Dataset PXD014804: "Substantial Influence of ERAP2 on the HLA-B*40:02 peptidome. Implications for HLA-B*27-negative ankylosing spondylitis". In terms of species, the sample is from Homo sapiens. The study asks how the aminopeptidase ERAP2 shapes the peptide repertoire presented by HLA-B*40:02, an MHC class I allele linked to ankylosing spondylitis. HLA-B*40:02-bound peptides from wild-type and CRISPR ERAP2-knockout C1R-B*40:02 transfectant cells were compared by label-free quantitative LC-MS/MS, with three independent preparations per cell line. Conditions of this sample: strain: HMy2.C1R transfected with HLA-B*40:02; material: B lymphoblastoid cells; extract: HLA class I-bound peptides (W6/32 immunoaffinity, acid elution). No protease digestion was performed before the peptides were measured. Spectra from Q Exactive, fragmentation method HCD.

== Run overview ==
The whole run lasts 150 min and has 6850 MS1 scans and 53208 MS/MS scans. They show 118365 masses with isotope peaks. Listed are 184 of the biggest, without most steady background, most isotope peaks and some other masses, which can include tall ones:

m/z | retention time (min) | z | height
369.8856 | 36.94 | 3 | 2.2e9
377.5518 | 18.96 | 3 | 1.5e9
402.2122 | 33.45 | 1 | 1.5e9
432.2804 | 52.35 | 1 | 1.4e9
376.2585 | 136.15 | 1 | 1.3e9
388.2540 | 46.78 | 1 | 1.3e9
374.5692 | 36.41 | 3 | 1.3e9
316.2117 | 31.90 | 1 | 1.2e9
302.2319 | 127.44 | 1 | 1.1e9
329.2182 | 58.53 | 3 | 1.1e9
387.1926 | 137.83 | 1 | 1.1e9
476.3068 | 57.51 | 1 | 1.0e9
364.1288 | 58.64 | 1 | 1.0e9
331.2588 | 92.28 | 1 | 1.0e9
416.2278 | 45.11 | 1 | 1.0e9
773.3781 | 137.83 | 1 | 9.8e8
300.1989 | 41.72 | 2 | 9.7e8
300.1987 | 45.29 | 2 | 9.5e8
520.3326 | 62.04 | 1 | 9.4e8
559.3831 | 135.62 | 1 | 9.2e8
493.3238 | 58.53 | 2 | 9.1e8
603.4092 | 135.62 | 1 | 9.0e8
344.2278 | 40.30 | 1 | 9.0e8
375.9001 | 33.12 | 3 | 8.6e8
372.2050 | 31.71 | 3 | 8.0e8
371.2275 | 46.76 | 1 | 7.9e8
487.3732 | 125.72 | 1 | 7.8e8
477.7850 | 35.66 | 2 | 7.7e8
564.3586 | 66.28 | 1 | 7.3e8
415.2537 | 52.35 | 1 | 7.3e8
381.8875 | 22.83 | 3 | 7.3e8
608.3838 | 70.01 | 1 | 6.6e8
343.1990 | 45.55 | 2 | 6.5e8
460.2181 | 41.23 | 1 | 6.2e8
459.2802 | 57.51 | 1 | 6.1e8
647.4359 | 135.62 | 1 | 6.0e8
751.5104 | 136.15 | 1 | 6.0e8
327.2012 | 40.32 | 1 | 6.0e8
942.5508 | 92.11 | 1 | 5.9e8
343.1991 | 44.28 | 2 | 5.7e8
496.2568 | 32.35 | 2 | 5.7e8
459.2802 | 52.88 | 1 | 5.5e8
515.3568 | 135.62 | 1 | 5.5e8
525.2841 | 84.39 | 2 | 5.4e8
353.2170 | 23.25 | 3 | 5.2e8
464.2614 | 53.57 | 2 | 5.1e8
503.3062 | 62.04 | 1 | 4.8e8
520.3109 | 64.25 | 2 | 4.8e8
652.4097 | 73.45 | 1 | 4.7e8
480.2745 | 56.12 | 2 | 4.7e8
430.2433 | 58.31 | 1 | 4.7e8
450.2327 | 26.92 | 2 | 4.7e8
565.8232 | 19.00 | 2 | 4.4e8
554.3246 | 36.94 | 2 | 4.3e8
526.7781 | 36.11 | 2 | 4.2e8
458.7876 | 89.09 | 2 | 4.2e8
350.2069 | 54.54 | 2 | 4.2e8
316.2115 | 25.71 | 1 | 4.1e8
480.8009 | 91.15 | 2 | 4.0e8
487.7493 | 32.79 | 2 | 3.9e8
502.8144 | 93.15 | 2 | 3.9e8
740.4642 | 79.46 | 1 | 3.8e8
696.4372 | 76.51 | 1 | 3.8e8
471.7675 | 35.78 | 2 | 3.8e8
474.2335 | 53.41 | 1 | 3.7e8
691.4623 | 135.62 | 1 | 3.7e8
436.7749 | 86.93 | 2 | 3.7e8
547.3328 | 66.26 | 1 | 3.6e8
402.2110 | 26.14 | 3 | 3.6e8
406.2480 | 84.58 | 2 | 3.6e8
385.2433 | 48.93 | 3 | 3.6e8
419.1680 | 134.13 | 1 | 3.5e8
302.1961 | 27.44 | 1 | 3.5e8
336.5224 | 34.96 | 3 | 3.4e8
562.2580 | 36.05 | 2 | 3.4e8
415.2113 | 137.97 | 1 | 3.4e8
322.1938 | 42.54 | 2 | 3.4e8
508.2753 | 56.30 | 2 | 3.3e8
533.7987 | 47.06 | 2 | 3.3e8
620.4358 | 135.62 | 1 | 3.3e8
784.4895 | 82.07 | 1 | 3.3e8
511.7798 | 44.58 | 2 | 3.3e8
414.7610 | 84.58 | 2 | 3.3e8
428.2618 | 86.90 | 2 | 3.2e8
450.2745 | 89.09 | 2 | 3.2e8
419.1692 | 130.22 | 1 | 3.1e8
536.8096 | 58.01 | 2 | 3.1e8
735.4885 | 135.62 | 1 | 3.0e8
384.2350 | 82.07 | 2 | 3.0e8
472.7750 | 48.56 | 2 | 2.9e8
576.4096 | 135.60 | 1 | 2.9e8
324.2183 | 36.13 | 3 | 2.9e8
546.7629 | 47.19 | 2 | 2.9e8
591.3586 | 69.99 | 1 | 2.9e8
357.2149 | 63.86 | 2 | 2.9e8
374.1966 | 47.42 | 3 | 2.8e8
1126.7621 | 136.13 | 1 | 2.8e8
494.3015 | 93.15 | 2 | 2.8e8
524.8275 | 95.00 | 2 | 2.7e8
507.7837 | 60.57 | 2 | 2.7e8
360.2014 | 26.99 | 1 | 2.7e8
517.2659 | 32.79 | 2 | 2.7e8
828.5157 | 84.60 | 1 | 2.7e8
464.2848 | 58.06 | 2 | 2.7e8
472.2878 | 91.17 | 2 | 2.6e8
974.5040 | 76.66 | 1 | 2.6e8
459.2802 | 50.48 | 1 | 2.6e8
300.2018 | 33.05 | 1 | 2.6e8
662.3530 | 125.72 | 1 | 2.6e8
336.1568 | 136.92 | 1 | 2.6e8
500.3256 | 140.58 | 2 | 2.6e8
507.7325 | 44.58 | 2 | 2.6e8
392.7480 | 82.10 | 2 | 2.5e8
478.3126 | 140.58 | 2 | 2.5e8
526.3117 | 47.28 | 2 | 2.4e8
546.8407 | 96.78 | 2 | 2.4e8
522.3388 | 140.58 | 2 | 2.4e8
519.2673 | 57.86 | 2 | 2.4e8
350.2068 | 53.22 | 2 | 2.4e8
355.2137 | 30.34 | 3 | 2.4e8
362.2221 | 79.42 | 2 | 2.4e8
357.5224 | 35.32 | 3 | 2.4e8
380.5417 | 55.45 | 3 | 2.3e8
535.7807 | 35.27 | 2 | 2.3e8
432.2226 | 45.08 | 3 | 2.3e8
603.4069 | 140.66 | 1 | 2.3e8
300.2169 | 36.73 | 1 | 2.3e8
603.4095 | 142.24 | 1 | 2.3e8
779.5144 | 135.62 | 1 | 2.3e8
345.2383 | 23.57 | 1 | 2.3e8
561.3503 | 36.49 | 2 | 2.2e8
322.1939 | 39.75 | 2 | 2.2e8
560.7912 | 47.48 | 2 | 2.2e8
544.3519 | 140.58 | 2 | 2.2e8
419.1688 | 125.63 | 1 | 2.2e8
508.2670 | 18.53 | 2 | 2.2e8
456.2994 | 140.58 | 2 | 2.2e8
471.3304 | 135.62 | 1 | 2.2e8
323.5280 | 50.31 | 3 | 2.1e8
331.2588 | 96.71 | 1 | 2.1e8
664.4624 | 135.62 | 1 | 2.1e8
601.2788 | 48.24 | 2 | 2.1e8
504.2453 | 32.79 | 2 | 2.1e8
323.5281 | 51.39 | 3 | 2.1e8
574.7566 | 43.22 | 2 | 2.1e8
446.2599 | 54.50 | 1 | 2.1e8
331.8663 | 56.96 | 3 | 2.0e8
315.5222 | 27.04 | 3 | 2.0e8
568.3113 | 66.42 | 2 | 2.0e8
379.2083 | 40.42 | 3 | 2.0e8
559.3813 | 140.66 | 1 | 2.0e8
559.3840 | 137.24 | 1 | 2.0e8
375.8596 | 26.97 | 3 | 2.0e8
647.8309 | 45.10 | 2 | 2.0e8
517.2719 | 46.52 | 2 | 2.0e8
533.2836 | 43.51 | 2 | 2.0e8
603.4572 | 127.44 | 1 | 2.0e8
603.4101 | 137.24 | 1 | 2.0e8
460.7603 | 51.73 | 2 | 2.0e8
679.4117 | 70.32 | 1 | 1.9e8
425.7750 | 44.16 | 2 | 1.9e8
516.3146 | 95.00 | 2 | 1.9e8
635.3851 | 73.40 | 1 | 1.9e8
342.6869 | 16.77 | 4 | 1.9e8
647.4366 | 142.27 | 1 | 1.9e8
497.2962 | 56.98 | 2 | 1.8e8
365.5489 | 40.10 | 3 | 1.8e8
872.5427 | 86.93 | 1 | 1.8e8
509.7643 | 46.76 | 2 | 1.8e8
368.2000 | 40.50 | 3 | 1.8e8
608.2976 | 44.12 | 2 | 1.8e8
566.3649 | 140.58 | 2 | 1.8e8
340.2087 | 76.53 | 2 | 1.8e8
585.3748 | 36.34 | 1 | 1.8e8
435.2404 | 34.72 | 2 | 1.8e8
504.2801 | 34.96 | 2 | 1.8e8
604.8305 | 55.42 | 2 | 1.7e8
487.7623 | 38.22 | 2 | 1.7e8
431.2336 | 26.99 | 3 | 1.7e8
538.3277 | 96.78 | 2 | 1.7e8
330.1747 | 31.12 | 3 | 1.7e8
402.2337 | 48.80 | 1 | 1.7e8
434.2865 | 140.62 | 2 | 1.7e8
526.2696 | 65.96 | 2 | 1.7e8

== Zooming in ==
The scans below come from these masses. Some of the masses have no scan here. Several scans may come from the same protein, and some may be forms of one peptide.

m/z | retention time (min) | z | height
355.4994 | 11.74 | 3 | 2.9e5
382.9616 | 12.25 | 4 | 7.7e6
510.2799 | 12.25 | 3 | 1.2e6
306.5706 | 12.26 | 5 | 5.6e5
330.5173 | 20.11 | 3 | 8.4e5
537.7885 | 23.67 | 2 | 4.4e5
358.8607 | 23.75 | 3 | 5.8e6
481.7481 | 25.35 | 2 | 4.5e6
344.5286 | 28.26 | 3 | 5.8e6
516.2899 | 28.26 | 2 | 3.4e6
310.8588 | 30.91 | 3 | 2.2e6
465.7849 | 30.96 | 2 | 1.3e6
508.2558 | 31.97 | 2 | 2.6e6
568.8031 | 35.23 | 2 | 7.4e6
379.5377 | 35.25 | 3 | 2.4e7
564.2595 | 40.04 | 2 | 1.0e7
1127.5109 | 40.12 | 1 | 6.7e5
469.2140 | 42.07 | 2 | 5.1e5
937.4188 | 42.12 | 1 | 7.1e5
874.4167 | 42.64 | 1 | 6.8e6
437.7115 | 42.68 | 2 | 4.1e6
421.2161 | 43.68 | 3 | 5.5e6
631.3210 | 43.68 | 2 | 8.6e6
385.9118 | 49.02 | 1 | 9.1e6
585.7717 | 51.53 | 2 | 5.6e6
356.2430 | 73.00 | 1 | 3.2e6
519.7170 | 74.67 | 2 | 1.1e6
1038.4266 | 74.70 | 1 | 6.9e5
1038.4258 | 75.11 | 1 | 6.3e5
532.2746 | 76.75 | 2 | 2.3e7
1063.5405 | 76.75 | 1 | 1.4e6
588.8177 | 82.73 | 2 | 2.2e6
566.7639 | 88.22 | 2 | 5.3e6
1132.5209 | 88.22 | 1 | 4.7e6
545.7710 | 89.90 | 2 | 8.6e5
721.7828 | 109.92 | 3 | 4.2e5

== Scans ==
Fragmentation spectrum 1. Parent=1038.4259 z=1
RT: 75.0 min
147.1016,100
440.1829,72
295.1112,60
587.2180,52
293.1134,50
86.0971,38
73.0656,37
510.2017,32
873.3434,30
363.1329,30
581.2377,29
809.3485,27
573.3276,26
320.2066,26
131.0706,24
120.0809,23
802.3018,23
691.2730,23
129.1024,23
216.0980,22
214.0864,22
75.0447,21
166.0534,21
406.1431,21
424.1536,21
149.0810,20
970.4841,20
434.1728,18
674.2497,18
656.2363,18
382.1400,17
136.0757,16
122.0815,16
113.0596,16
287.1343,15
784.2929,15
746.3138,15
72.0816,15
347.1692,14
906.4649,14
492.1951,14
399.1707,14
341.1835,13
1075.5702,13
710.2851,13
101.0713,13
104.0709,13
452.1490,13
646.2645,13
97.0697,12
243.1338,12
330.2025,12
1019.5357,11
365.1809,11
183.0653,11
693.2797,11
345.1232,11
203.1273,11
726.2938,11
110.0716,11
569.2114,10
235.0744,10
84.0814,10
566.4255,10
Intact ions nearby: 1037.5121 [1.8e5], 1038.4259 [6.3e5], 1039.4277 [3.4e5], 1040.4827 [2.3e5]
Top candidate: YEFM[Oxidation]SQAF - 0.99
Source protein: Vacuolar protein sorting-associated protein 35 (VPS35, Q96QK1)
Ion assignments:
101.0713: immonium Q
120.0809: immonium F
136.0757: immonium Y
287.1343: internal SQA
293.1134: b2
345.1232: internal M[Oxidation]SQ-H2O
347.1692: y3-H2O
363.1329: internal M[Oxidation]SQ
365.1809: y3
382.1400: internal FM[Oxidation]S
406.1431: internal EFM[Oxidation]-H2O
424.1536: internal EFM[Oxidation]
434.1728: internal M[Oxidation]SQA
440.1829: b3
510.2017: internal FM[Oxidation]SQ
569.2114: b4-H2O
581.2377: y5-H2O
587.2180: b4
656.2363: b5-H2O
674.2497: b5
746.3138: y6
784.2929: b6-H2O
802.3018: b6
809.3485: b7-CH4SO
873.3434: b7

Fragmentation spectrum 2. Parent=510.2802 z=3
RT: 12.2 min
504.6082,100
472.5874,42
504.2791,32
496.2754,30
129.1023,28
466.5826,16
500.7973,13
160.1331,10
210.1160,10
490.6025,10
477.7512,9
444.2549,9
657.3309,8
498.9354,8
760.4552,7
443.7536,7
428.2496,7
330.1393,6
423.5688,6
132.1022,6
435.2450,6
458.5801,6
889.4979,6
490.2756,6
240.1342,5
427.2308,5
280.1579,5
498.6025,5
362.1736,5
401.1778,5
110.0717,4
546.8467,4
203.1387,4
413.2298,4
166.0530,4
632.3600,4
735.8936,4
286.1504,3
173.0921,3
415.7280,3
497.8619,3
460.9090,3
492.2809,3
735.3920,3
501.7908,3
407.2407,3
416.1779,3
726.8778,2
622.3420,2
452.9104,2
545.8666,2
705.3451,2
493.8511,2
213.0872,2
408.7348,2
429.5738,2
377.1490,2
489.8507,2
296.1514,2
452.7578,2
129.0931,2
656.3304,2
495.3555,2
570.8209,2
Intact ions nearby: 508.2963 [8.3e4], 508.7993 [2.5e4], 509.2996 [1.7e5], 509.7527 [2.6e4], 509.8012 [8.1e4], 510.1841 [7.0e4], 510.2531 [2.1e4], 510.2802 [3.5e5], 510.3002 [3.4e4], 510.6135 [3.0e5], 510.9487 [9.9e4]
Top candidate: REKRERERQEL - 0.95
Source protein: Vacuolar protein sorting-associated protein 35 (VPS35, Q96QK1)
Ion assignments:
132.1022: y1
286.1504: b2
415.7280: y6++
428.2496: b6++
504.2791: prec-H2O+++
504.6082: prec-NH3+++
570.8209: b8++
622.3420: y9++
656.3304: y5-H2O

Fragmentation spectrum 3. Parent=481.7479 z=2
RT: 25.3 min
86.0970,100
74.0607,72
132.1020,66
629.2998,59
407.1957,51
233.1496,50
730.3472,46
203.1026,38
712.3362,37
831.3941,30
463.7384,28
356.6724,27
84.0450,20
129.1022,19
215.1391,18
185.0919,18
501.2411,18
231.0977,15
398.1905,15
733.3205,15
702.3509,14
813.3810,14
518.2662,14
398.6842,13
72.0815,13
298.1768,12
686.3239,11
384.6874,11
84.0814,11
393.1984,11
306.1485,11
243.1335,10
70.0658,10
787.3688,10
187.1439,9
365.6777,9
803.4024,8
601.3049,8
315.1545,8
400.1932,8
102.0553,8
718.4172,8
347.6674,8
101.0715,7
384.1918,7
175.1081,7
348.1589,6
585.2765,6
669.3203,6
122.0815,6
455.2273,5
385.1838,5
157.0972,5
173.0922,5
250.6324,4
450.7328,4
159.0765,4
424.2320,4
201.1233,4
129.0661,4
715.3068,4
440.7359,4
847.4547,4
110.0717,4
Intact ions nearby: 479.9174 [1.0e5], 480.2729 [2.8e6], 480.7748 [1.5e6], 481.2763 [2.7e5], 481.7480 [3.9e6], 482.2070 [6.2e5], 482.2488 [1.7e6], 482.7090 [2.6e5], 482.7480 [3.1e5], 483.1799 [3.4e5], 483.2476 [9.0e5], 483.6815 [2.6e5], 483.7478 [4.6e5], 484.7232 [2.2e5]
Top candidate: RENTQTTI - 0.98
Source protein: Heterogeneous nuclear ribonucleoprotein K (HNRNPK, P61978)
Ion assignments:
74.0607: immonium T
84.0450: immonium E-H2O
86.0970: immonium L/I
101.0715: immonium Q
102.0553: immonium E
132.1020: y1
175.1081: internal TT-CO
185.0919: internal TT-H2O
203.1026: internal TT
215.1391: y2-H2O
233.1496: y2
306.1485: b5-H2O++
315.1545: b5++
356.6724: b6-H2O++
365.6777: b6++
400.1932: b3
407.1957: b7-H2O++
501.2411: b4
601.3049: a5
629.2998: b5
702.3509: a6
712.3362: b6-H2O
730.3472: b6
803.4024: a7
813.3810: b7-H2O
831.3941: b7

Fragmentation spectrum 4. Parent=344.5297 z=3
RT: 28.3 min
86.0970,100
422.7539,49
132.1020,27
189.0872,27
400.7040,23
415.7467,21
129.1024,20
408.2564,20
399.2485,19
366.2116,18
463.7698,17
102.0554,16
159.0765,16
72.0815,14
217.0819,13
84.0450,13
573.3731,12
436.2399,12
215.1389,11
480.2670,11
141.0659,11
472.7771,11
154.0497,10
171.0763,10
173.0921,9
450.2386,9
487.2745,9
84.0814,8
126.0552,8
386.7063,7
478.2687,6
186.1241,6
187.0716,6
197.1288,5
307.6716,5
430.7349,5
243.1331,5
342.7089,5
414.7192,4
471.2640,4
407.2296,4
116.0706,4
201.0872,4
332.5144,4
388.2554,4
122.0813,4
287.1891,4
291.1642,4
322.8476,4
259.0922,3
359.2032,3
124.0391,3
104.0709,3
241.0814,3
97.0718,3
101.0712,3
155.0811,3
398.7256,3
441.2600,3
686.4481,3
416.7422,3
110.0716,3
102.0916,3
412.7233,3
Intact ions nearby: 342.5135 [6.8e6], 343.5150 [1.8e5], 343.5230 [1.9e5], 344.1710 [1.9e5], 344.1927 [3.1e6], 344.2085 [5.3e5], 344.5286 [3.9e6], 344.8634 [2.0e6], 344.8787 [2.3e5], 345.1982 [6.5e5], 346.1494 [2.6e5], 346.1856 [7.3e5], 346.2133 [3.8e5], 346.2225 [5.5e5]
Top candidate: SEEIGKKQL - 0.99
Source protein: Stromal membrane-associated protein 2 (SMAP2, Q8WU79)
Ion assignments:
84.0450: immonium E-H2O
84.0814: immonium K-NH3
86.0970: immonium L/I
101.0712: immonium Q
102.0554: immonium E
132.1020: y1
189.0872: a2
217.0819: b2
243.1331: y2-NH3
287.1891: y5++
388.2554: y3
399.2485: y7-H2O++
408.2564: y7++
463.7698: y8-H2O++
472.7771: y8++
573.3731: y5
686.4481: y6

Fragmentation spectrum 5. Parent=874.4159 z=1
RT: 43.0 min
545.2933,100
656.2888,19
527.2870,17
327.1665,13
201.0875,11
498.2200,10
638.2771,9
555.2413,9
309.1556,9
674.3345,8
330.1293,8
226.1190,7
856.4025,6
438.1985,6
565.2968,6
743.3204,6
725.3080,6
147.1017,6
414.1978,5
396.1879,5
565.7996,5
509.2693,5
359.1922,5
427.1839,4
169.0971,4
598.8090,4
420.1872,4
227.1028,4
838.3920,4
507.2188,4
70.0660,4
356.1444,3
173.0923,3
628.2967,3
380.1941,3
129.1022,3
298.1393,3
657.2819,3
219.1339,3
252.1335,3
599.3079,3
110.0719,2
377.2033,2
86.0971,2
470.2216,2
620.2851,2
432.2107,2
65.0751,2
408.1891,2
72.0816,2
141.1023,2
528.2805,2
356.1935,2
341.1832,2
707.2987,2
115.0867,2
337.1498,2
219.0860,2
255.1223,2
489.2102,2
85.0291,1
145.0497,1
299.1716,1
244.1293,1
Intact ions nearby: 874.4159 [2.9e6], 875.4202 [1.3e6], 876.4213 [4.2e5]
Top candidate: AEEPAGTSL - 0.99
Source protein: Peroxisome assembly protein 26 (PEX26, Q7Z412)
Ion assignments:
70.0660: immonium P
86.0971: immonium L/I
141.1023: internal PA-CO
169.0971: internal PA
173.0923: a2
201.0875: b2
219.1339: y2
226.1190: internal PAG
227.1028: internal EP
298.1393: internal EPA
327.1665: internal PAGT
330.1293: b3
356.1444: internal EEP
359.1922: y4-H2O
377.2033: y4
414.1978: internal PAGTS
427.1839: b4
470.2216: a5
498.2200: b5
527.2870: y6-H2O
545.2933: y6
555.2413: b6
628.2967: a7
638.2771: b7-H2O
656.2888: b7
674.3345: y7
725.3080: b8-H2O
743.3204: b8
856.4025: prec-H2O

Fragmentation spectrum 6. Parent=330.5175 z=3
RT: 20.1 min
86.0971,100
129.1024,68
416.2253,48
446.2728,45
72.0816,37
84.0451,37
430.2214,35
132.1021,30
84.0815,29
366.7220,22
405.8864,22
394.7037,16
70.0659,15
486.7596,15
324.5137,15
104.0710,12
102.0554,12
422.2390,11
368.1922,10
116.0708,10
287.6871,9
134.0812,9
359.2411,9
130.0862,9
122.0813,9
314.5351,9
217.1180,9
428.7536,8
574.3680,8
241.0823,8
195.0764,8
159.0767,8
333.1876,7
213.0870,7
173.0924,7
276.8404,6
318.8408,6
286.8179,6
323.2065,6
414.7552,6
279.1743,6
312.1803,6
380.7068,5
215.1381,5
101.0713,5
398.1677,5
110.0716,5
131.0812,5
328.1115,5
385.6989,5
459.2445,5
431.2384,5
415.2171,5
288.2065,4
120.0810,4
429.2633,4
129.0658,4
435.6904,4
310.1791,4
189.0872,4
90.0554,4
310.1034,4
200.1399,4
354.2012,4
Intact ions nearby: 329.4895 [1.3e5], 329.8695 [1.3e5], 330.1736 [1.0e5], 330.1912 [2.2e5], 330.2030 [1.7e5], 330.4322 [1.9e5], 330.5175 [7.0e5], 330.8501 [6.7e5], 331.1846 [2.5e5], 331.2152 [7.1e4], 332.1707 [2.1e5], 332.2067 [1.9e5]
Top candidate: QESAKSARL - 0.99
Source protein: Staphylococcal nuclease domain-containing protein 1 (SND1, Q7KZF4)
Ion assignments:
84.0451: immonium E-H2O
84.0815: immonium K-NH3
86.0971: immonium L/I
101.0713: a1
102.0554: immonium E
132.1021: y1
241.0823: b2-NH3
279.1743: y5-NH3++
287.6871: y5++
288.2065: y2
323.2065: y6++
324.5137: prec-H2O+++
328.1115: b3-NH3
359.2411: y3
366.7220: y7++
398.1677: b4-H2O
422.2390: y8-H2O++
446.2728: y4
574.3680: y5

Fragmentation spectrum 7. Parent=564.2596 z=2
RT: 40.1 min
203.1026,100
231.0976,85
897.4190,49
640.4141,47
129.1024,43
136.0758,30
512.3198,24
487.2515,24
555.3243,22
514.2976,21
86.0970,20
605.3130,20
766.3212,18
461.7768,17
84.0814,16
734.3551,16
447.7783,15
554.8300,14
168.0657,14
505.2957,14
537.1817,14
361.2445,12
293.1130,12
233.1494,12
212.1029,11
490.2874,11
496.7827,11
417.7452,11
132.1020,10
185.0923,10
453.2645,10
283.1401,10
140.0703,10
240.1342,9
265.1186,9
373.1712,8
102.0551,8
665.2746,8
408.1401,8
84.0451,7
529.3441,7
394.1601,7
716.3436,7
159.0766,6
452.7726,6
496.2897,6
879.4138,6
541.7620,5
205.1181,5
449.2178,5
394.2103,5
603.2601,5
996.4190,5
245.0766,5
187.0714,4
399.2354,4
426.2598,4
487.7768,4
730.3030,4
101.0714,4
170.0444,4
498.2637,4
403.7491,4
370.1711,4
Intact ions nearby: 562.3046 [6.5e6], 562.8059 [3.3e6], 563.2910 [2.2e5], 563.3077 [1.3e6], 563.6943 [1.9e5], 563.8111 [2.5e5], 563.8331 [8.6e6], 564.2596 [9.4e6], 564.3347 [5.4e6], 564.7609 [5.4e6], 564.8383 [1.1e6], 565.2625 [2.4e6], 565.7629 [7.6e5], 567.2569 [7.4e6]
Top candidate: TEYEDEKTL - 0.99
Source protein: Angiogenic factor with G patch and FHA domains 1 (AGGF1, Q8N302)
Ion assignments:
84.0451: immonium E-H2O
84.0814: immonium K-NH3
86.0970: immonium L/I
102.0551: immonium E
132.1020: y1
136.0758: immonium Y
203.1026: a2
231.0976: b2
233.1494: y2
245.0766: internal ED
265.1186: internal EY-CO
293.1130: internal EY
361.2445: y3
373.1712: internal DEK
394.1601: b3
408.1401: internal YED
449.2178: y7++
490.2874: y4
537.1817: internal EYED
605.3130: y5
716.3436: y6-H2O
734.3551: y6
879.4138: y7-H2O
897.4190: y7
996.4190: b8

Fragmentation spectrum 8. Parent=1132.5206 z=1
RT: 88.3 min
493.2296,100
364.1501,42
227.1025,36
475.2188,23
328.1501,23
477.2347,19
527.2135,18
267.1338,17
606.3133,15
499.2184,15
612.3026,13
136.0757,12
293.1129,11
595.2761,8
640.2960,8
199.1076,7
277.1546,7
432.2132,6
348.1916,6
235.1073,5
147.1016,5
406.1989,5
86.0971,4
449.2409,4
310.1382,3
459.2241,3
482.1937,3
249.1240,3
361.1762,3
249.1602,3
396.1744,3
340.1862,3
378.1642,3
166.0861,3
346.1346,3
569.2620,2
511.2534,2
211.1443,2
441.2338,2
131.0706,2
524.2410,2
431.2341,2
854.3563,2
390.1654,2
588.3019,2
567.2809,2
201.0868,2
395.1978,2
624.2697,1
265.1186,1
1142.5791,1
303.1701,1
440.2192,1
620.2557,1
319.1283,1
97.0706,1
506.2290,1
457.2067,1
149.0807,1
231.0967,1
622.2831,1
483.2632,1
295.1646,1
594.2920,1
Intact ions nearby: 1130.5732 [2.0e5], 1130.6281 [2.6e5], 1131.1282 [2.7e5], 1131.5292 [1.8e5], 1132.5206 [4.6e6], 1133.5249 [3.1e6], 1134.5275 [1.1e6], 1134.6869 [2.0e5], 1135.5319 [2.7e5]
Top candidate: YEAYLPETF - 0.99
Source protein: Stromal membrane-associated protein 2 (SMAP2, Q8WU79)
Ion assignments:
86.0971: immonium L/I
136.0757: immonium Y
166.0861: y1
199.1076: internal PE-CO
201.0868: internal EA
211.1443: internal LP
227.1025: internal PE
231.0967: internal ET
235.1073: internal AY
249.1240: y2-H2O
249.1602: internal YL-CO
265.1186: a2
267.1338: y2
277.1546: internal YL
293.1129: b2
310.1382: internal PET-H2O
328.1501: internal PET
340.1862: internal LPE
348.1916: internal AYL
364.1501: b3
378.1642: y3-H2O
396.1744: y3
441.2338: internal LPET
475.2188: y4-H2O
477.2347: internal EAYL
493.2296: y4
499.2184: a4
527.2135: b4
588.3019: y5-H2O
606.3133: y5
612.3026: a5
622.2831: b5-H2O
640.2960: b5

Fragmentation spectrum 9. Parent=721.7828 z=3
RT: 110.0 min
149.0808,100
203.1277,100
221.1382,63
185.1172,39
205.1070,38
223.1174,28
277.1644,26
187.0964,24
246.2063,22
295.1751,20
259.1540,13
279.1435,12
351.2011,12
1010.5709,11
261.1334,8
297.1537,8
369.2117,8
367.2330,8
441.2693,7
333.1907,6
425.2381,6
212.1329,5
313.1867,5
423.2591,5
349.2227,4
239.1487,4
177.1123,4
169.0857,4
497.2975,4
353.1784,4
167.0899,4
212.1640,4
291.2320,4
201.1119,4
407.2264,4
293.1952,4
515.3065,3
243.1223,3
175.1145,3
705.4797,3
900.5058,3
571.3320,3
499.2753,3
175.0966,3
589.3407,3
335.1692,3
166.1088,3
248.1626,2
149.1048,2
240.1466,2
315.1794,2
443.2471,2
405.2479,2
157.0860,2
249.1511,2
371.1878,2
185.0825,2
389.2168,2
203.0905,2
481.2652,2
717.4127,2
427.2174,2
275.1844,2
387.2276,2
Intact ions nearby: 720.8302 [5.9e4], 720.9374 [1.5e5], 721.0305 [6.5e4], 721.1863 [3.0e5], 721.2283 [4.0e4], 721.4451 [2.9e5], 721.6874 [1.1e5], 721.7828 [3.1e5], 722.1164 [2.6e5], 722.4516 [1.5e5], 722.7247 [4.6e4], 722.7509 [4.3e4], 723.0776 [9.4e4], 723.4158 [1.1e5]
Top candidate: no confident match

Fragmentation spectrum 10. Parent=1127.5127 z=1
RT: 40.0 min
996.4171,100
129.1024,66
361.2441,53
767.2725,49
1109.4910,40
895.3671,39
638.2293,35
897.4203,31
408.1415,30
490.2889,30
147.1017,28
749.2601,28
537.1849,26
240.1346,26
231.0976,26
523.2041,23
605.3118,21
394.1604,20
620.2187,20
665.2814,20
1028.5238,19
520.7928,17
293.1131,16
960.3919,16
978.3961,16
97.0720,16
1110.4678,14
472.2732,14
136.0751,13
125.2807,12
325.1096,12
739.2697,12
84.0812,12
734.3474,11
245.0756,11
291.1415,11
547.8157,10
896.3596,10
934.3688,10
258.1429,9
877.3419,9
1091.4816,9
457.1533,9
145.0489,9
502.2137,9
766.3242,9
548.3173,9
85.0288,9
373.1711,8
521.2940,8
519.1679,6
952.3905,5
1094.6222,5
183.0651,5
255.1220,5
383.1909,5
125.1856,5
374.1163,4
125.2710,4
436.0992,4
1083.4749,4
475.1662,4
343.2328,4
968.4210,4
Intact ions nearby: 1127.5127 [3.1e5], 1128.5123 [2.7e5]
Same neutral mass as scan 7, at another charge and at about the same time. Recurring here: that scan's b2, b3, b8, y3, y4, y5 and y7.
Top candidate: TEYEDEKTL - 0.99
Source protein: Angiogenic factor with G patch and FHA domains 1 (AGGF1, Q8N302)
Ion assignments:
84.0812: immonium K-NH3
136.0751: immonium Y
231.0976: b2
240.1346: internal EK-H2O
245.0756: internal ED
258.1429: internal EK
293.1131: internal EY
343.2328: y3-H2O
361.2441: y3
373.1711: internal DEK
374.1163: internal EDE
394.1604: b3
408.1415: internal YED
472.2732: y4-H2O
490.2889: y4
502.2137: internal EDEK
523.2041: b4
537.1849: internal EYED
605.3118: y5
620.2187: b5-H2O
638.2293: b5
749.2601: b6-H2O
767.2725: b6
895.3671: b7
897.4203: y7
968.4210: a8
978.3961: b8-H2O
996.4171: b8
1109.4910: prec-H2O

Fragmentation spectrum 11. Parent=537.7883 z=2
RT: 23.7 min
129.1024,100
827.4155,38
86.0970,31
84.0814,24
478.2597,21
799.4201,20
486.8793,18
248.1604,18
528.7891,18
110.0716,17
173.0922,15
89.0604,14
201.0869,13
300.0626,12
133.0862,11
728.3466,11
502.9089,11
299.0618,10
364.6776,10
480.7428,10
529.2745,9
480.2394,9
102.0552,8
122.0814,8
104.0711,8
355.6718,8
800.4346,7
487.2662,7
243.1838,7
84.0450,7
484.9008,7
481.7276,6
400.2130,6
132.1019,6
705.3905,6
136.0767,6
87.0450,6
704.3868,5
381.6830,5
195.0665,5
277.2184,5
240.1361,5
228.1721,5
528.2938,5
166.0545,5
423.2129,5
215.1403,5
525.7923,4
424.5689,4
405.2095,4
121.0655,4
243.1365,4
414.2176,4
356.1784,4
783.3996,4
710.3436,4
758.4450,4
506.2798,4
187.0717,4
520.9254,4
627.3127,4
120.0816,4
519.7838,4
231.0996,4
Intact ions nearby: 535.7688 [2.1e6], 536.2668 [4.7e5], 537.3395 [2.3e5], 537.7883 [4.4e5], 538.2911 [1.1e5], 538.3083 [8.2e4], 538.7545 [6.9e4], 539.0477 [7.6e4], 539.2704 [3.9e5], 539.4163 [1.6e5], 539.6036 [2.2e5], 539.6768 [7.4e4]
Top candidate: REHFGTVKT - 0.90
Source protein: Translin (TSN, Q15631)
Ion assignments:
84.0450: immonium E-H2O
84.0814: immonium K-NH3
102.0552: y1-H2O
110.0716: immonium H
120.0816: immonium F
248.1604: y2
355.6718: b6-H2O++
364.6776: b6++
405.2095: b7-H2O++
423.2129: b3
478.2597: b8++
529.2745: prec-NH3++
710.3436: b6-H2O
728.3466: b6
799.4201: a7
827.4155: b7

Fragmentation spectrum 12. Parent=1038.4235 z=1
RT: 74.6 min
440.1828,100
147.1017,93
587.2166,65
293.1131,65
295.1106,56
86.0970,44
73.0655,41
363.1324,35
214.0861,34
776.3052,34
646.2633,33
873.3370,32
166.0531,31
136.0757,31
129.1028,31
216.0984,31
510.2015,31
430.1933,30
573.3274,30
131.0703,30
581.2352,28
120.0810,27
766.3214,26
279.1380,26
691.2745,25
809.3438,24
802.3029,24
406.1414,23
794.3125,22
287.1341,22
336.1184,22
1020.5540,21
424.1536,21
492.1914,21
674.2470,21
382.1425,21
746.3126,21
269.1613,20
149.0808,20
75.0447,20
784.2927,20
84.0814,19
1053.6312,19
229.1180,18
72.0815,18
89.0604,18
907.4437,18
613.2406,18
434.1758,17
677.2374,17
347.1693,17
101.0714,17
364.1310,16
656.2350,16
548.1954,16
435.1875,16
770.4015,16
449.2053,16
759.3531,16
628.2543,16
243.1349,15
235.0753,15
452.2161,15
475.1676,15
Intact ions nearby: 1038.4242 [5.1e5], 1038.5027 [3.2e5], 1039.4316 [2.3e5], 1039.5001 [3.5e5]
Same precursor as scan 1 and at about the same time. Shared peaks include that scan's b2, b3, b4, b5, b6, b7 and y6.
Top candidate: YEFM[Oxidation]SQAF - 0.99
Source protein: Vacuolar protein sorting-associated protein 35 (VPS35, Q96QK1)
Ion assignments:
101.0714: immonium Q
120.0810: immonium F
136.0757: immonium Y
287.1341: internal SQA
293.1131: b2
347.1693: y3-H2O
363.1324: internal M[Oxidation]SQ
364.1310: internal FM[Oxidation]S-H2O
382.1425: internal FM[Oxidation]S
406.1414: internal EFM[Oxidation]-H2O
424.1536: internal EFM[Oxidation]
435.1875: y4-NH3
440.1828: b3
452.2161: y4
510.2015: internal FM[Oxidation]SQ
581.2352: y5-H2O
587.2166: b4
656.2350: b5-H2O
674.2470: b5
746.3126: y6
784.2927: b6-H2O
802.3029: b6
809.3438: b7-CH4SO
873.3370: b7

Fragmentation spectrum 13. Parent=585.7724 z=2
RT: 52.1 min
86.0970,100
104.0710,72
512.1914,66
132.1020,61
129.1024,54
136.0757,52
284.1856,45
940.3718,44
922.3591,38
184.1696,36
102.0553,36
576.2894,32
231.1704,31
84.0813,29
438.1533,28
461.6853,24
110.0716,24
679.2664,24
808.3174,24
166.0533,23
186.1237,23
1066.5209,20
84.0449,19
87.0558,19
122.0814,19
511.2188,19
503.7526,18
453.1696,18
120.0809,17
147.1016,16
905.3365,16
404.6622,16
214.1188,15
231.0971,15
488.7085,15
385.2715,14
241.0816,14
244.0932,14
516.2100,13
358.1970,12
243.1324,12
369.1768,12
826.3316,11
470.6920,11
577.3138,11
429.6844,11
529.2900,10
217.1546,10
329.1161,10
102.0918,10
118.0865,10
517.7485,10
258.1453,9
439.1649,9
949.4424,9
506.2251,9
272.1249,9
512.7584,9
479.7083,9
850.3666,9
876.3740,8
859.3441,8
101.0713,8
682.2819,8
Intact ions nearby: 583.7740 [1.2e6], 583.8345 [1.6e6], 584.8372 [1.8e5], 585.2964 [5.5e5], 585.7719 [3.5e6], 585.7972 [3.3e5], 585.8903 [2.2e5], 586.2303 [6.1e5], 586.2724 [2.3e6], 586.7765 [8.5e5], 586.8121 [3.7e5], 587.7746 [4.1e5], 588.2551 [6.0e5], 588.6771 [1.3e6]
Top candidate: EEKM[Oxidation]YENVL - 0.90
Source protein: SLP adapter and CSK-interacting membrane protein (SCIMP, Q6UWF3)
Ion assignments:
84.0449: immonium E-H2O
84.0813: immonium K-NH3
86.0970: immonium L/I
87.0558: immonium N
102.0553: a1
132.1020: y1
136.0757: immonium Y
231.0971: a2
231.1704: y2
241.0816: b2-H2O
369.1768: b3-H2O
404.6622: b6-H2O++
461.6853: b7-H2O++
470.6920: b7++
506.2251: internal YENV
511.2188: b8-H2O++
516.2100: b4-H2O
808.3174: b6-H2O
826.3316: b6
876.3740: b7-CH4SO
922.3591: b7-H2O
940.3718: b7

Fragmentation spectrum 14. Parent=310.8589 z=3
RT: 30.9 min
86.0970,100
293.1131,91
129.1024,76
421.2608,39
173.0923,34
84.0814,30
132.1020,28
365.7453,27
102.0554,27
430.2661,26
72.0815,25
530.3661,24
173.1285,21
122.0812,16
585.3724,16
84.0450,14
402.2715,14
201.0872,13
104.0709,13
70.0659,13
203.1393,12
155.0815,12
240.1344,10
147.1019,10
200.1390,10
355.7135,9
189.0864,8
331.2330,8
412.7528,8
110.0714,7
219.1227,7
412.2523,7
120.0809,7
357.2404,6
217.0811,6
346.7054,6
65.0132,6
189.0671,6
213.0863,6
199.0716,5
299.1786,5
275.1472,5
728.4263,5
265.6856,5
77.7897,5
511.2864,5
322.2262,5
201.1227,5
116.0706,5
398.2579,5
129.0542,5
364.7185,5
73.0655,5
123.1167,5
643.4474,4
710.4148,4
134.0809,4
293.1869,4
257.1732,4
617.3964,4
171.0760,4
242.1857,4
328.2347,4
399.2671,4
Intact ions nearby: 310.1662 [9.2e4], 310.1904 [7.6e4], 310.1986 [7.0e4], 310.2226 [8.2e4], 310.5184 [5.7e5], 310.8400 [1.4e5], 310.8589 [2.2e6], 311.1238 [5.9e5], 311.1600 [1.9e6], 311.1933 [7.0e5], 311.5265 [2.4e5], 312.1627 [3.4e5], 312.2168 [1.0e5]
Top candidate: AESLKAKAL - 0.99
Source protein: Proline and serine-rich protein 3 (PROSER3, Q2NL68)
Ion assignments:
84.0450: immonium E-H2O
84.0814: immonium K-NH3
86.0970: immonium L/I
102.0554: immonium E
132.1020: y1
173.0923: a2
173.1285: internal SL-CO
189.0864: internal ES-CO
199.0716: internal ES-H2O
200.1390: internal KA
201.0872: b2
201.1227: internal SL
203.1393: y2
217.0811: internal ES
242.1857: internal LK
257.1732: y5-NH3++
265.6856: y5++
322.2262: y6++
328.2347: internal KAK
331.2330: y3
355.7135: b7-H2O++
364.7185: b7++
365.7453: y7++
402.2715: y4
421.2608: y8-H2O++
430.2661: y8++
511.2864: b5-H2O
530.3661: y5
643.4474: y6
710.4148: b7-H2O
728.4263: b7

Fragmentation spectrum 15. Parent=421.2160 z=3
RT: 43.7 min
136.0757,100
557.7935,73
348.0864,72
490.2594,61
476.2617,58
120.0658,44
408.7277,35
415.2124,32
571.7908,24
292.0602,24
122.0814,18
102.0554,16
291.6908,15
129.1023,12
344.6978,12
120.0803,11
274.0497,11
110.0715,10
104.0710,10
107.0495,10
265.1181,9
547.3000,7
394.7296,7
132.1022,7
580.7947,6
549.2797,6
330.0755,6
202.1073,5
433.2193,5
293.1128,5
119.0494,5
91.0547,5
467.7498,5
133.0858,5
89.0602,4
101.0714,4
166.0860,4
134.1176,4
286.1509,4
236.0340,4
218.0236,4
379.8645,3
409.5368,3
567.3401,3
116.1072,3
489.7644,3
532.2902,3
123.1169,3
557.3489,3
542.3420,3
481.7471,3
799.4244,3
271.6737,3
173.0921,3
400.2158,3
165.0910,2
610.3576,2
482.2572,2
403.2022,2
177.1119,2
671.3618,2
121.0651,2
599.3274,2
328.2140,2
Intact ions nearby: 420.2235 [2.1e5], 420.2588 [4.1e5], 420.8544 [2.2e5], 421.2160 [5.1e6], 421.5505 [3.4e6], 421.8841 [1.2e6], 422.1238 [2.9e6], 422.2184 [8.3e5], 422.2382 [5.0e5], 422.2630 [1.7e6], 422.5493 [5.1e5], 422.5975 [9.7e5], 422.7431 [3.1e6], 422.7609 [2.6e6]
Top candidate: REFVRQYYT - 0.99
Source protein: Ras GTPase-activating protein-binding protein 1 (G3BP1, Q13283) (or a close relative)
Ion assignments:
101.0714: immonium Q
102.0554: y1-H2O
120.0658: y1
120.0803: immonium F
136.0757: immonium Y
265.1181: y2-H2O
286.1509: b2
344.6978: b5++
400.2158: b6-NH3++
408.7277: b6++
415.2124: y6++
433.2193: b3
481.7471: b7-NH3++
490.2594: b7++
532.2902: b4
547.3000: internal VRQY
571.7908: b8++
671.3618: b5-NH3
799.4244: b6-NH3

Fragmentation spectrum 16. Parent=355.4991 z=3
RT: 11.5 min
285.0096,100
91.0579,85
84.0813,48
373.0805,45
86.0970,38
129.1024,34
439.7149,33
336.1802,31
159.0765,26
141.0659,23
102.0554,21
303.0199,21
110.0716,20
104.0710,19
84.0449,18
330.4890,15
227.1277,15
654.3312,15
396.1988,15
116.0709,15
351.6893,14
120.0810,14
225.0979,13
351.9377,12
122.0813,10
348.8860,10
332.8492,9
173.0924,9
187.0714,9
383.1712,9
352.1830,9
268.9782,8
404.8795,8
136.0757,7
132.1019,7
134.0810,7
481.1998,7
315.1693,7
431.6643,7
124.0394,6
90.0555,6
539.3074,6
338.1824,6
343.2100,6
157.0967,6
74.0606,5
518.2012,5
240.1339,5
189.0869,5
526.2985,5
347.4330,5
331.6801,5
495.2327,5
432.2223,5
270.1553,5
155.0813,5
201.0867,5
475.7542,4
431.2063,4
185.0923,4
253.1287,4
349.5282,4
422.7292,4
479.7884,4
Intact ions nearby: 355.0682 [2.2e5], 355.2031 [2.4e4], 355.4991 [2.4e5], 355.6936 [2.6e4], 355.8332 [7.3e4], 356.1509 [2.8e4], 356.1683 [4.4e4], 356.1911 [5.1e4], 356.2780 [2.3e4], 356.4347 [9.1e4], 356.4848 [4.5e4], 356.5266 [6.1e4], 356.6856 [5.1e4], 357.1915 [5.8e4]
Top candidate: GESHDNHRL - 0.99
Source protein: Integrin alpha-1 (ITGA1, P56199)
Ion assignments:
84.0449: immonium E-H2O
86.0970: immonium L/I
102.0554: immonium E
110.0716: immonium H
132.1019: y1
159.0765: a2
187.0714: b2
270.1553: y4++
396.1988: y6++
431.2063: y7-NH3++
439.7149: y7++
495.2327: y8-H2O++
539.3074: y4
654.3312: y5

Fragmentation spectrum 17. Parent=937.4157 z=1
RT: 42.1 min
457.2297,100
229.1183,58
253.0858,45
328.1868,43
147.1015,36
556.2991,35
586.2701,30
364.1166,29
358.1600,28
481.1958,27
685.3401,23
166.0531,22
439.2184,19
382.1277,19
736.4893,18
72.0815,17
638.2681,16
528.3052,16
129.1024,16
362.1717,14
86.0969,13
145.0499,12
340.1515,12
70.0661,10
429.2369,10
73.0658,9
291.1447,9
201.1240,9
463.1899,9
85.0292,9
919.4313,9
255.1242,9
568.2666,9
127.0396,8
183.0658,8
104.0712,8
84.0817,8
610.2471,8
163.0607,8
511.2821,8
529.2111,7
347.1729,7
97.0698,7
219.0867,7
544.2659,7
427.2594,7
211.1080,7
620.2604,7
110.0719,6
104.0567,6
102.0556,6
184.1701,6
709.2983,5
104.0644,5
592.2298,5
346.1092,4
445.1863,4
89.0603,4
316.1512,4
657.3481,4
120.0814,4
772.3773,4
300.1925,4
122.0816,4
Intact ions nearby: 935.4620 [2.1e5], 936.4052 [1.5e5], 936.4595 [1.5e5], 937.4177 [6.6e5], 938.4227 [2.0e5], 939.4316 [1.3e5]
Top candidate: VEVEVESM[Oxidation] - 0.99
Source protein: Staphylococcal nuclease domain-containing protein 1 (SND1, Q7KZF4)
Ion assignments:
72.0815: immonium V
102.0556: immonium E
166.0531: y1
201.1240: a2
229.1183: b2
253.0858: y2
300.1925: a3
316.1512: internal VES
328.1868: b3
340.1515: internal EVE-H2O
358.1600: internal EVE
364.1166: y3-H2O
382.1277: y3
429.2369: a4
439.2184: b4-H2O
457.2297: b4
463.1899: y4-H2O
481.1958: y4
528.3052: a5
556.2991: b5
592.2298: y5-H2O
657.3481: a6
685.3401: b6
772.3773: b7

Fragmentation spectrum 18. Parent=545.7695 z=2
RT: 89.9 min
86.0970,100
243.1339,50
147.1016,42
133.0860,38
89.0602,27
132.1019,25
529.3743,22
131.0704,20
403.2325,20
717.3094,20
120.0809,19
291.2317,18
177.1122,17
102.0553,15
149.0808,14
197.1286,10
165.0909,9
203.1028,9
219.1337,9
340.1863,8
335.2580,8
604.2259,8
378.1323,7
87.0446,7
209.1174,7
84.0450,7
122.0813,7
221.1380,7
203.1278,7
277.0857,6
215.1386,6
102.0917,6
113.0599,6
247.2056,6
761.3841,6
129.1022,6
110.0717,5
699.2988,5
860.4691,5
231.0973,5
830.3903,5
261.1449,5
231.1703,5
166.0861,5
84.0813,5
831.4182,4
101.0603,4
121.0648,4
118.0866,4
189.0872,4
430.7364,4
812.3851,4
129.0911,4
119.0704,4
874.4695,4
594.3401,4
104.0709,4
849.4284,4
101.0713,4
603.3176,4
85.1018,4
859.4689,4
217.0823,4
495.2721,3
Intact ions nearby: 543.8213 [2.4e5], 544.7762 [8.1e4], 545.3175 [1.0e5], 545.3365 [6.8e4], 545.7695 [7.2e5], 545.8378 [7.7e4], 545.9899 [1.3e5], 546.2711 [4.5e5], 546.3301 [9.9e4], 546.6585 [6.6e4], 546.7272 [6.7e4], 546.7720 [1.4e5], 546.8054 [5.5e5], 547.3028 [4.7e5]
Top candidate: M[Oxidation]ETPELIEL - 0.99
Source protein: Splicing factor 3B subunit 2 (SF3B2, Q13435)
Ion assignments:
84.0450: immonium E-H2O
86.0970: immonium L/I
102.0553: immonium E
132.1019: y1
243.1339: y2-H2O
261.1449: y2
277.0857: b2
340.1863: internal PEL
378.1323: b3
604.2259: b5
699.2988: b6-H2O
717.3094: b6
812.3851: b7-H2O
830.3903: b7

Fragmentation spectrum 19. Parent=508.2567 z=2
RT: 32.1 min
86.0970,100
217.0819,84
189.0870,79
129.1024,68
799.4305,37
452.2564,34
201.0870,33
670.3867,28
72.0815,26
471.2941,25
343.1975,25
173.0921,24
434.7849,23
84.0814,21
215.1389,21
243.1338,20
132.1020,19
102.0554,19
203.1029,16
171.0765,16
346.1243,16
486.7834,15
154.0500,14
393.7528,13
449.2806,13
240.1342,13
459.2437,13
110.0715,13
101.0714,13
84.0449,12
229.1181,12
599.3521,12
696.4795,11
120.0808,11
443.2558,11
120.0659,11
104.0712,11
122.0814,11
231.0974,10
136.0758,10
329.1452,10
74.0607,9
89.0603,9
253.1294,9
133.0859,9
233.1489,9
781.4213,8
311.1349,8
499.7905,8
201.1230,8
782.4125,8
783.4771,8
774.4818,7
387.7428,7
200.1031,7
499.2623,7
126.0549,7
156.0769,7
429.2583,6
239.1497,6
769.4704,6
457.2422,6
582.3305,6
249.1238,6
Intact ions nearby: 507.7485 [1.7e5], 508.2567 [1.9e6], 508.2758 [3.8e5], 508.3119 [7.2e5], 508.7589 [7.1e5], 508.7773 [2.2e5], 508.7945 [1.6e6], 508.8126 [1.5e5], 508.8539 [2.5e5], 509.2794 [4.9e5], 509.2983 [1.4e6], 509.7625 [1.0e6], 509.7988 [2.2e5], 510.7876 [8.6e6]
Top candidate: SEEAQKPNL - 0.99
Source protein: Peroxisome assembly protein 26 (PEX26, Q7Z412)
Ion assignments:
84.0449: immonium E-H2O
84.0814: immonium K-NH3
86.0970: immonium L/I
101.0714: immonium Q
102.0554: immonium E
132.1020: y1
173.0921: internal EA-CO
189.0870: a2
200.1031: internal AQ
201.0870: internal EA
217.0819: b2
229.1181: y2-NH3
311.1349: internal EAQ-H2O
329.1452: internal EAQ
343.1975: y3
346.1243: b3
457.2422: internal EAQK
471.2941: y4
582.3305: y5-NH3
599.3521: y5
670.3867: y6
781.4213: y7-H2O
799.4305: y7

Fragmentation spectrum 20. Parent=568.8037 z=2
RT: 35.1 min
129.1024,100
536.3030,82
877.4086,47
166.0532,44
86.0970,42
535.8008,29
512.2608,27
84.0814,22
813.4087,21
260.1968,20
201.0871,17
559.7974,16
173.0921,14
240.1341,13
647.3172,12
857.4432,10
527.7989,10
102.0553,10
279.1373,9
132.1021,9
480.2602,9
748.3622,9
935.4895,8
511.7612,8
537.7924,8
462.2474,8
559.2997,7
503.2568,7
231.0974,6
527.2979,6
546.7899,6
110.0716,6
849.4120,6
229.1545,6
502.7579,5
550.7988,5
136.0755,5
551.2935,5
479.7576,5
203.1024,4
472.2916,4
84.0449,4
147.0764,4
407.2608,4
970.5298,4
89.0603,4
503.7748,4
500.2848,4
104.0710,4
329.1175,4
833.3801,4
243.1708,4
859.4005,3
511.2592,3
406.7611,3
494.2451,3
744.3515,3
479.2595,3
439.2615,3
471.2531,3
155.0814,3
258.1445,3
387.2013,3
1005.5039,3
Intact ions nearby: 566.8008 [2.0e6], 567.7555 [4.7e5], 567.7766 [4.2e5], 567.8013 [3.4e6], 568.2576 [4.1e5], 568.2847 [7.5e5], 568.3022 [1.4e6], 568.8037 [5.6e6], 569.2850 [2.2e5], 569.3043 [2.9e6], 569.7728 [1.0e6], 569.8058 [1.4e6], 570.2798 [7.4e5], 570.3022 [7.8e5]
Top candidate: TERIM[Oxidation]TEKL - 0.99
Source protein: Exportin-1 (XPO1, O14980)
Ion assignments:
84.0449: immonium E-H2O
84.0814: immonium K-NH3
86.0970: immonium L/I
102.0553: immonium E
132.1021: y1
203.1024: a2
231.0974: b2
243.1708: y2-NH3
260.1968: y2
387.2013: b3
472.2916: a4
494.2451: b8-H2O++
500.2848: b4
503.2568: b8++
559.7974: prec-H2O++
647.3172: b5
748.3622: b6
813.4087: b7-CH4SO
849.4120: a7
859.4005: b7-H2O
877.4086: b7
1005.5039: b8

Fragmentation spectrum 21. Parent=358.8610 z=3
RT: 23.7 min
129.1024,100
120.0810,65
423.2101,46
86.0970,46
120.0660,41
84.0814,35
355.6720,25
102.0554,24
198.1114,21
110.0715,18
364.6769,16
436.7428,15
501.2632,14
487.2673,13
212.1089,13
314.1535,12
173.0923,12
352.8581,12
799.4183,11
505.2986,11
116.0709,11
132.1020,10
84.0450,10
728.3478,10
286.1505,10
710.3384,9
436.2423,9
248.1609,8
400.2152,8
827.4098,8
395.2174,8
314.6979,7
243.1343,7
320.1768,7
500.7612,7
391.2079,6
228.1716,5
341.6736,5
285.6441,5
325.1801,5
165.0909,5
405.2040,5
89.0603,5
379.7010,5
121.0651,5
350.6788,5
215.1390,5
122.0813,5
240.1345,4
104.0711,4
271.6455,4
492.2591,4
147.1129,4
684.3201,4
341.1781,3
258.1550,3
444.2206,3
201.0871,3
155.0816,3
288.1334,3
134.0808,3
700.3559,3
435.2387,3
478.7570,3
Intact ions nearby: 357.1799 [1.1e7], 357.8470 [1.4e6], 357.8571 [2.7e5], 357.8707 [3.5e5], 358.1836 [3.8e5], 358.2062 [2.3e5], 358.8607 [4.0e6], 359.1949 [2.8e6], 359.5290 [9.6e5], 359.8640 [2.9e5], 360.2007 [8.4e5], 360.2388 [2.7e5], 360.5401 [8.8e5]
The same neutral mass as scan 11, in a different charge state and at about the same time. Recurring here: that scan's b3, b6, b6++, b7 and y2.
Top candidate: REHFGTVKT - 0.99
Source protein: Translin (TSN, Q15631)
Ion assignments:
84.0450: immonium E-H2O
84.0814: immonium K-NH3
102.0554: y1-H2O
110.0715: immonium H
116.0709: y2-NH3++
120.0660: y1
120.0810: immonium F
212.1089: b3++
228.1716: internal VK
248.1609: y2
258.1550: a2
285.6441: b4++
286.1505: b2
314.1535: b5++
352.8581: prec-H2O+++
355.6720: b6-H2O++
364.6769: b6++
395.2174: y7++
405.2040: b3-H2O
423.2101: b3
505.2986: y5
700.3559: a6
710.3384: b6-H2O
728.3478: b6
799.4183: a7
827.4098: b7

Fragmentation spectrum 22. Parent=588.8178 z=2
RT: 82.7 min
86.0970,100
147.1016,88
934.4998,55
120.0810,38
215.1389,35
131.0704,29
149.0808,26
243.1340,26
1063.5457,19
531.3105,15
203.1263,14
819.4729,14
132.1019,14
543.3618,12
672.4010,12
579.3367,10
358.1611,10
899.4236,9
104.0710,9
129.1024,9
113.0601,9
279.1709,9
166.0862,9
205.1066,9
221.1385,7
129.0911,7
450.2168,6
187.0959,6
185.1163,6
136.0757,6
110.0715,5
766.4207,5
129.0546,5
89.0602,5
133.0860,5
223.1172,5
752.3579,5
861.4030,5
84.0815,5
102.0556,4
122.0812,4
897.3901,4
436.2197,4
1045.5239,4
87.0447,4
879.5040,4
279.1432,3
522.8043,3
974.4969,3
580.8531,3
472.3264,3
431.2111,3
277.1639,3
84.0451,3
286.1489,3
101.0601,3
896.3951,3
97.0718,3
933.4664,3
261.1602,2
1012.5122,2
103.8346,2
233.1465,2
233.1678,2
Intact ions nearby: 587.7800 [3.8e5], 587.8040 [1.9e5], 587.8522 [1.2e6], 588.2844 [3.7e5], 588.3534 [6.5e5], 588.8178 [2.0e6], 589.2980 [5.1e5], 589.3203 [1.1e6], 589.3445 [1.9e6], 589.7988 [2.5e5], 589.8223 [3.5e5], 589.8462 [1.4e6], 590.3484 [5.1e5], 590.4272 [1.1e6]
Top candidate: IEDFEARIAL - 0.99
Source protein: NADH dehydrogenase [ubiquinone] 1 alpha subcomplex subunit 13 (NDUFA13, Q9P0J0)
Ion assignments:
84.0451: immonium E-H2O
86.0970: immonium L/I
102.0556: immonium E
120.0810: immonium F
132.1019: y1
215.1389: a2
243.1340: b2
358.1611: b3
431.2111: b7++
472.3264: y4
543.3618: y5
672.4010: y6
819.4729: y7
861.4030: b7
934.4998: y8
974.4969: b8
1045.5239: b9
1063.5457: y9

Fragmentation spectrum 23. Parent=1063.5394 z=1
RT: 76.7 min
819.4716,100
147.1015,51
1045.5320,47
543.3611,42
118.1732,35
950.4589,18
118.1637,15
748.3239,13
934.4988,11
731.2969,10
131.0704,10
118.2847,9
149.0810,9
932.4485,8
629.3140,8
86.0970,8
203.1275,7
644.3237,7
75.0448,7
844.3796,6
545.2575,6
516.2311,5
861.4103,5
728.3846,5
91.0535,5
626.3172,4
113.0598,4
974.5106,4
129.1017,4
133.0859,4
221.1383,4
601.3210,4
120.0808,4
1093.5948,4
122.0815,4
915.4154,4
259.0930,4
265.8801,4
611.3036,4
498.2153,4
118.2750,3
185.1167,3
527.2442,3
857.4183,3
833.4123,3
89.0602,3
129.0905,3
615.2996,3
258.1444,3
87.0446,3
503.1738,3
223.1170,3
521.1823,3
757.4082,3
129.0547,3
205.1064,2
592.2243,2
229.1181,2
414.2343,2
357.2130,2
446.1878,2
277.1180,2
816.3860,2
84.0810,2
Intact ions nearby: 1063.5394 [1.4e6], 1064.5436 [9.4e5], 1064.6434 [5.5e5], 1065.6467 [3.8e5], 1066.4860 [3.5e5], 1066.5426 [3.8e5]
Relative to scan 22, the neutral mass is about 113.09 Da lighter. Recurring here: scan 22's y5, y7 and y8. Shifted by that mass: scan 22's b7 to 748.3239 (b6 here), b8 to 861.4103 (b7 here), b9 to 932.4485 (b8 here).
Top candidate: EDFEARIAL - 0.99
Source protein: NADH dehydrogenase [ubiquinone] 1 alpha subcomplex subunit 13 (NDUFA13, Q9P0J0)
Ion assignments:
86.0970: immonium L/I
120.0808: immonium F
277.1180: internal FE
503.1738: b4-H2O
521.1823: b4
543.3611: y5
592.2243: b5
731.2969: b6-NH3
748.3239: b6
819.4716: y7
833.4123: a7
844.3796: b7-NH3
861.4103: b7
915.4154: b8-NH3
932.4485: b8
934.4988: y8
1045.5320: prec-H2O

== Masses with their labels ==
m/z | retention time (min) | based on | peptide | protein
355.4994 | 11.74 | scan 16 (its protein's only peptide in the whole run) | GESHDNHRL | ITGA1 (rests on one peptide)
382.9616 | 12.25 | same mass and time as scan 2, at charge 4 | REKRERERQEL | VPS35
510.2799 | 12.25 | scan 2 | REKRERERQEL | VPS35
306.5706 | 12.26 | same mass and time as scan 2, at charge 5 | REKRERERQEL | VPS35
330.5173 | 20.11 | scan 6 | QESAKSARL | SND1
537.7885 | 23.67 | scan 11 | REHFGTVKT | TSN
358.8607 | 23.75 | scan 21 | REHFGTVKT | TSN
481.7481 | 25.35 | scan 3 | RENTQTTI | HNRNPK
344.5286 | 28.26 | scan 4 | SEEIGKKQL | SMAP2
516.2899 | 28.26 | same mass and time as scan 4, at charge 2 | SEEIGKKQL | SMAP2
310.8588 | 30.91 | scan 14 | AESLKAKAL | PROSER3
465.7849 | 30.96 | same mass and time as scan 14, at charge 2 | AESLKAKAL | PROSER3
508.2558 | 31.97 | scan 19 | SEEAQKPNL | PEX26
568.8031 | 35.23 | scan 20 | TERIM[Oxidation]TEKL | XPO1
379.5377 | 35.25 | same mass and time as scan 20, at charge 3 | TERIM[Oxidation]TEKL | XPO1
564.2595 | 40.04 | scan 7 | TEYEDEKTL | AGGF1
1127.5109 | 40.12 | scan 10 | TEYEDEKTL | AGGF1
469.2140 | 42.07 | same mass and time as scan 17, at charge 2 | VEVEVESM[Oxidation] | SND1
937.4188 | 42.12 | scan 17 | VEVEVESM[Oxidation] | SND1
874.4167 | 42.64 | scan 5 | AEEPAGTSL | PEX26
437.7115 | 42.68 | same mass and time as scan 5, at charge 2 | AEEPAGTSL | PEX26
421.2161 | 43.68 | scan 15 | REFVRQYYT | G3BP1 (or a close relative)
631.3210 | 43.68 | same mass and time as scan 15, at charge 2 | REFVRQYYT | G3BP1 (or a close relative)
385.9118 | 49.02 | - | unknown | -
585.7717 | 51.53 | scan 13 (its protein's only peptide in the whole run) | EEKM[Oxidation]YENVL | SCIMP (rests on one peptide)
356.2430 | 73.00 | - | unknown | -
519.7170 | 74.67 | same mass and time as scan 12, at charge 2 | YEFM[Oxidation]SQAF | VPS35
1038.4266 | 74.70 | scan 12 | YEFM[Oxidation]SQAF | VPS35
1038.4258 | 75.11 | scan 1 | YEFM[Oxidation]SQAF | VPS35
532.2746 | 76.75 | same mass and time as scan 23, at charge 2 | EDFEARIAL | NDUFA13
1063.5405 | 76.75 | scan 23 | EDFEARIAL | NDUFA13
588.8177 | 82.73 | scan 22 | IEDFEARIAL | NDUFA13
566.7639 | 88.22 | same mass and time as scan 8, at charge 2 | YEAYLPETF | SMAP2
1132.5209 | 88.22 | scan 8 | YEAYLPETF | SMAP2
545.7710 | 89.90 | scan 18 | M[Oxidation]ETPELIEL | SF3B2
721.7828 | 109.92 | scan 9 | unknown | -

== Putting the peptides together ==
- Scans 1, 2 and 12: 2 peptides of Vacuolar protein sorting-associated protein 35 (VPS35, Q96QK1). These scans cover residues 206-216 and 604-611 of its 796 residues.
- Scans 4 and 8: 2 peptides of Stromal membrane-associated protein 2 (SMAP2, Q8WU79). These scans cover residues 93-101 and 255-263 of its 429 residues.
- Scans 5 and 19: 2 peptides of Peroxisome assembly protein 26 (PEX26, Q7Z412). These scans cover residues 71-79 and 213-221 of its 305 residues.
- Scans 6 and 17: 2 peptides of Staphylococcal nuclease domain-containing protein 1 (SND1, Q7KZF4). These scans cover residues 594-601 and 882-890 of its 910 residues.
- Scans 22 and 23: 2 peptides of NADH dehydrogenase [ubiquinone] 1 alpha subcomplex subunit 13 (NDUFA13, Q9P0J0). These scans cover residues 62-71 of its 144 residues.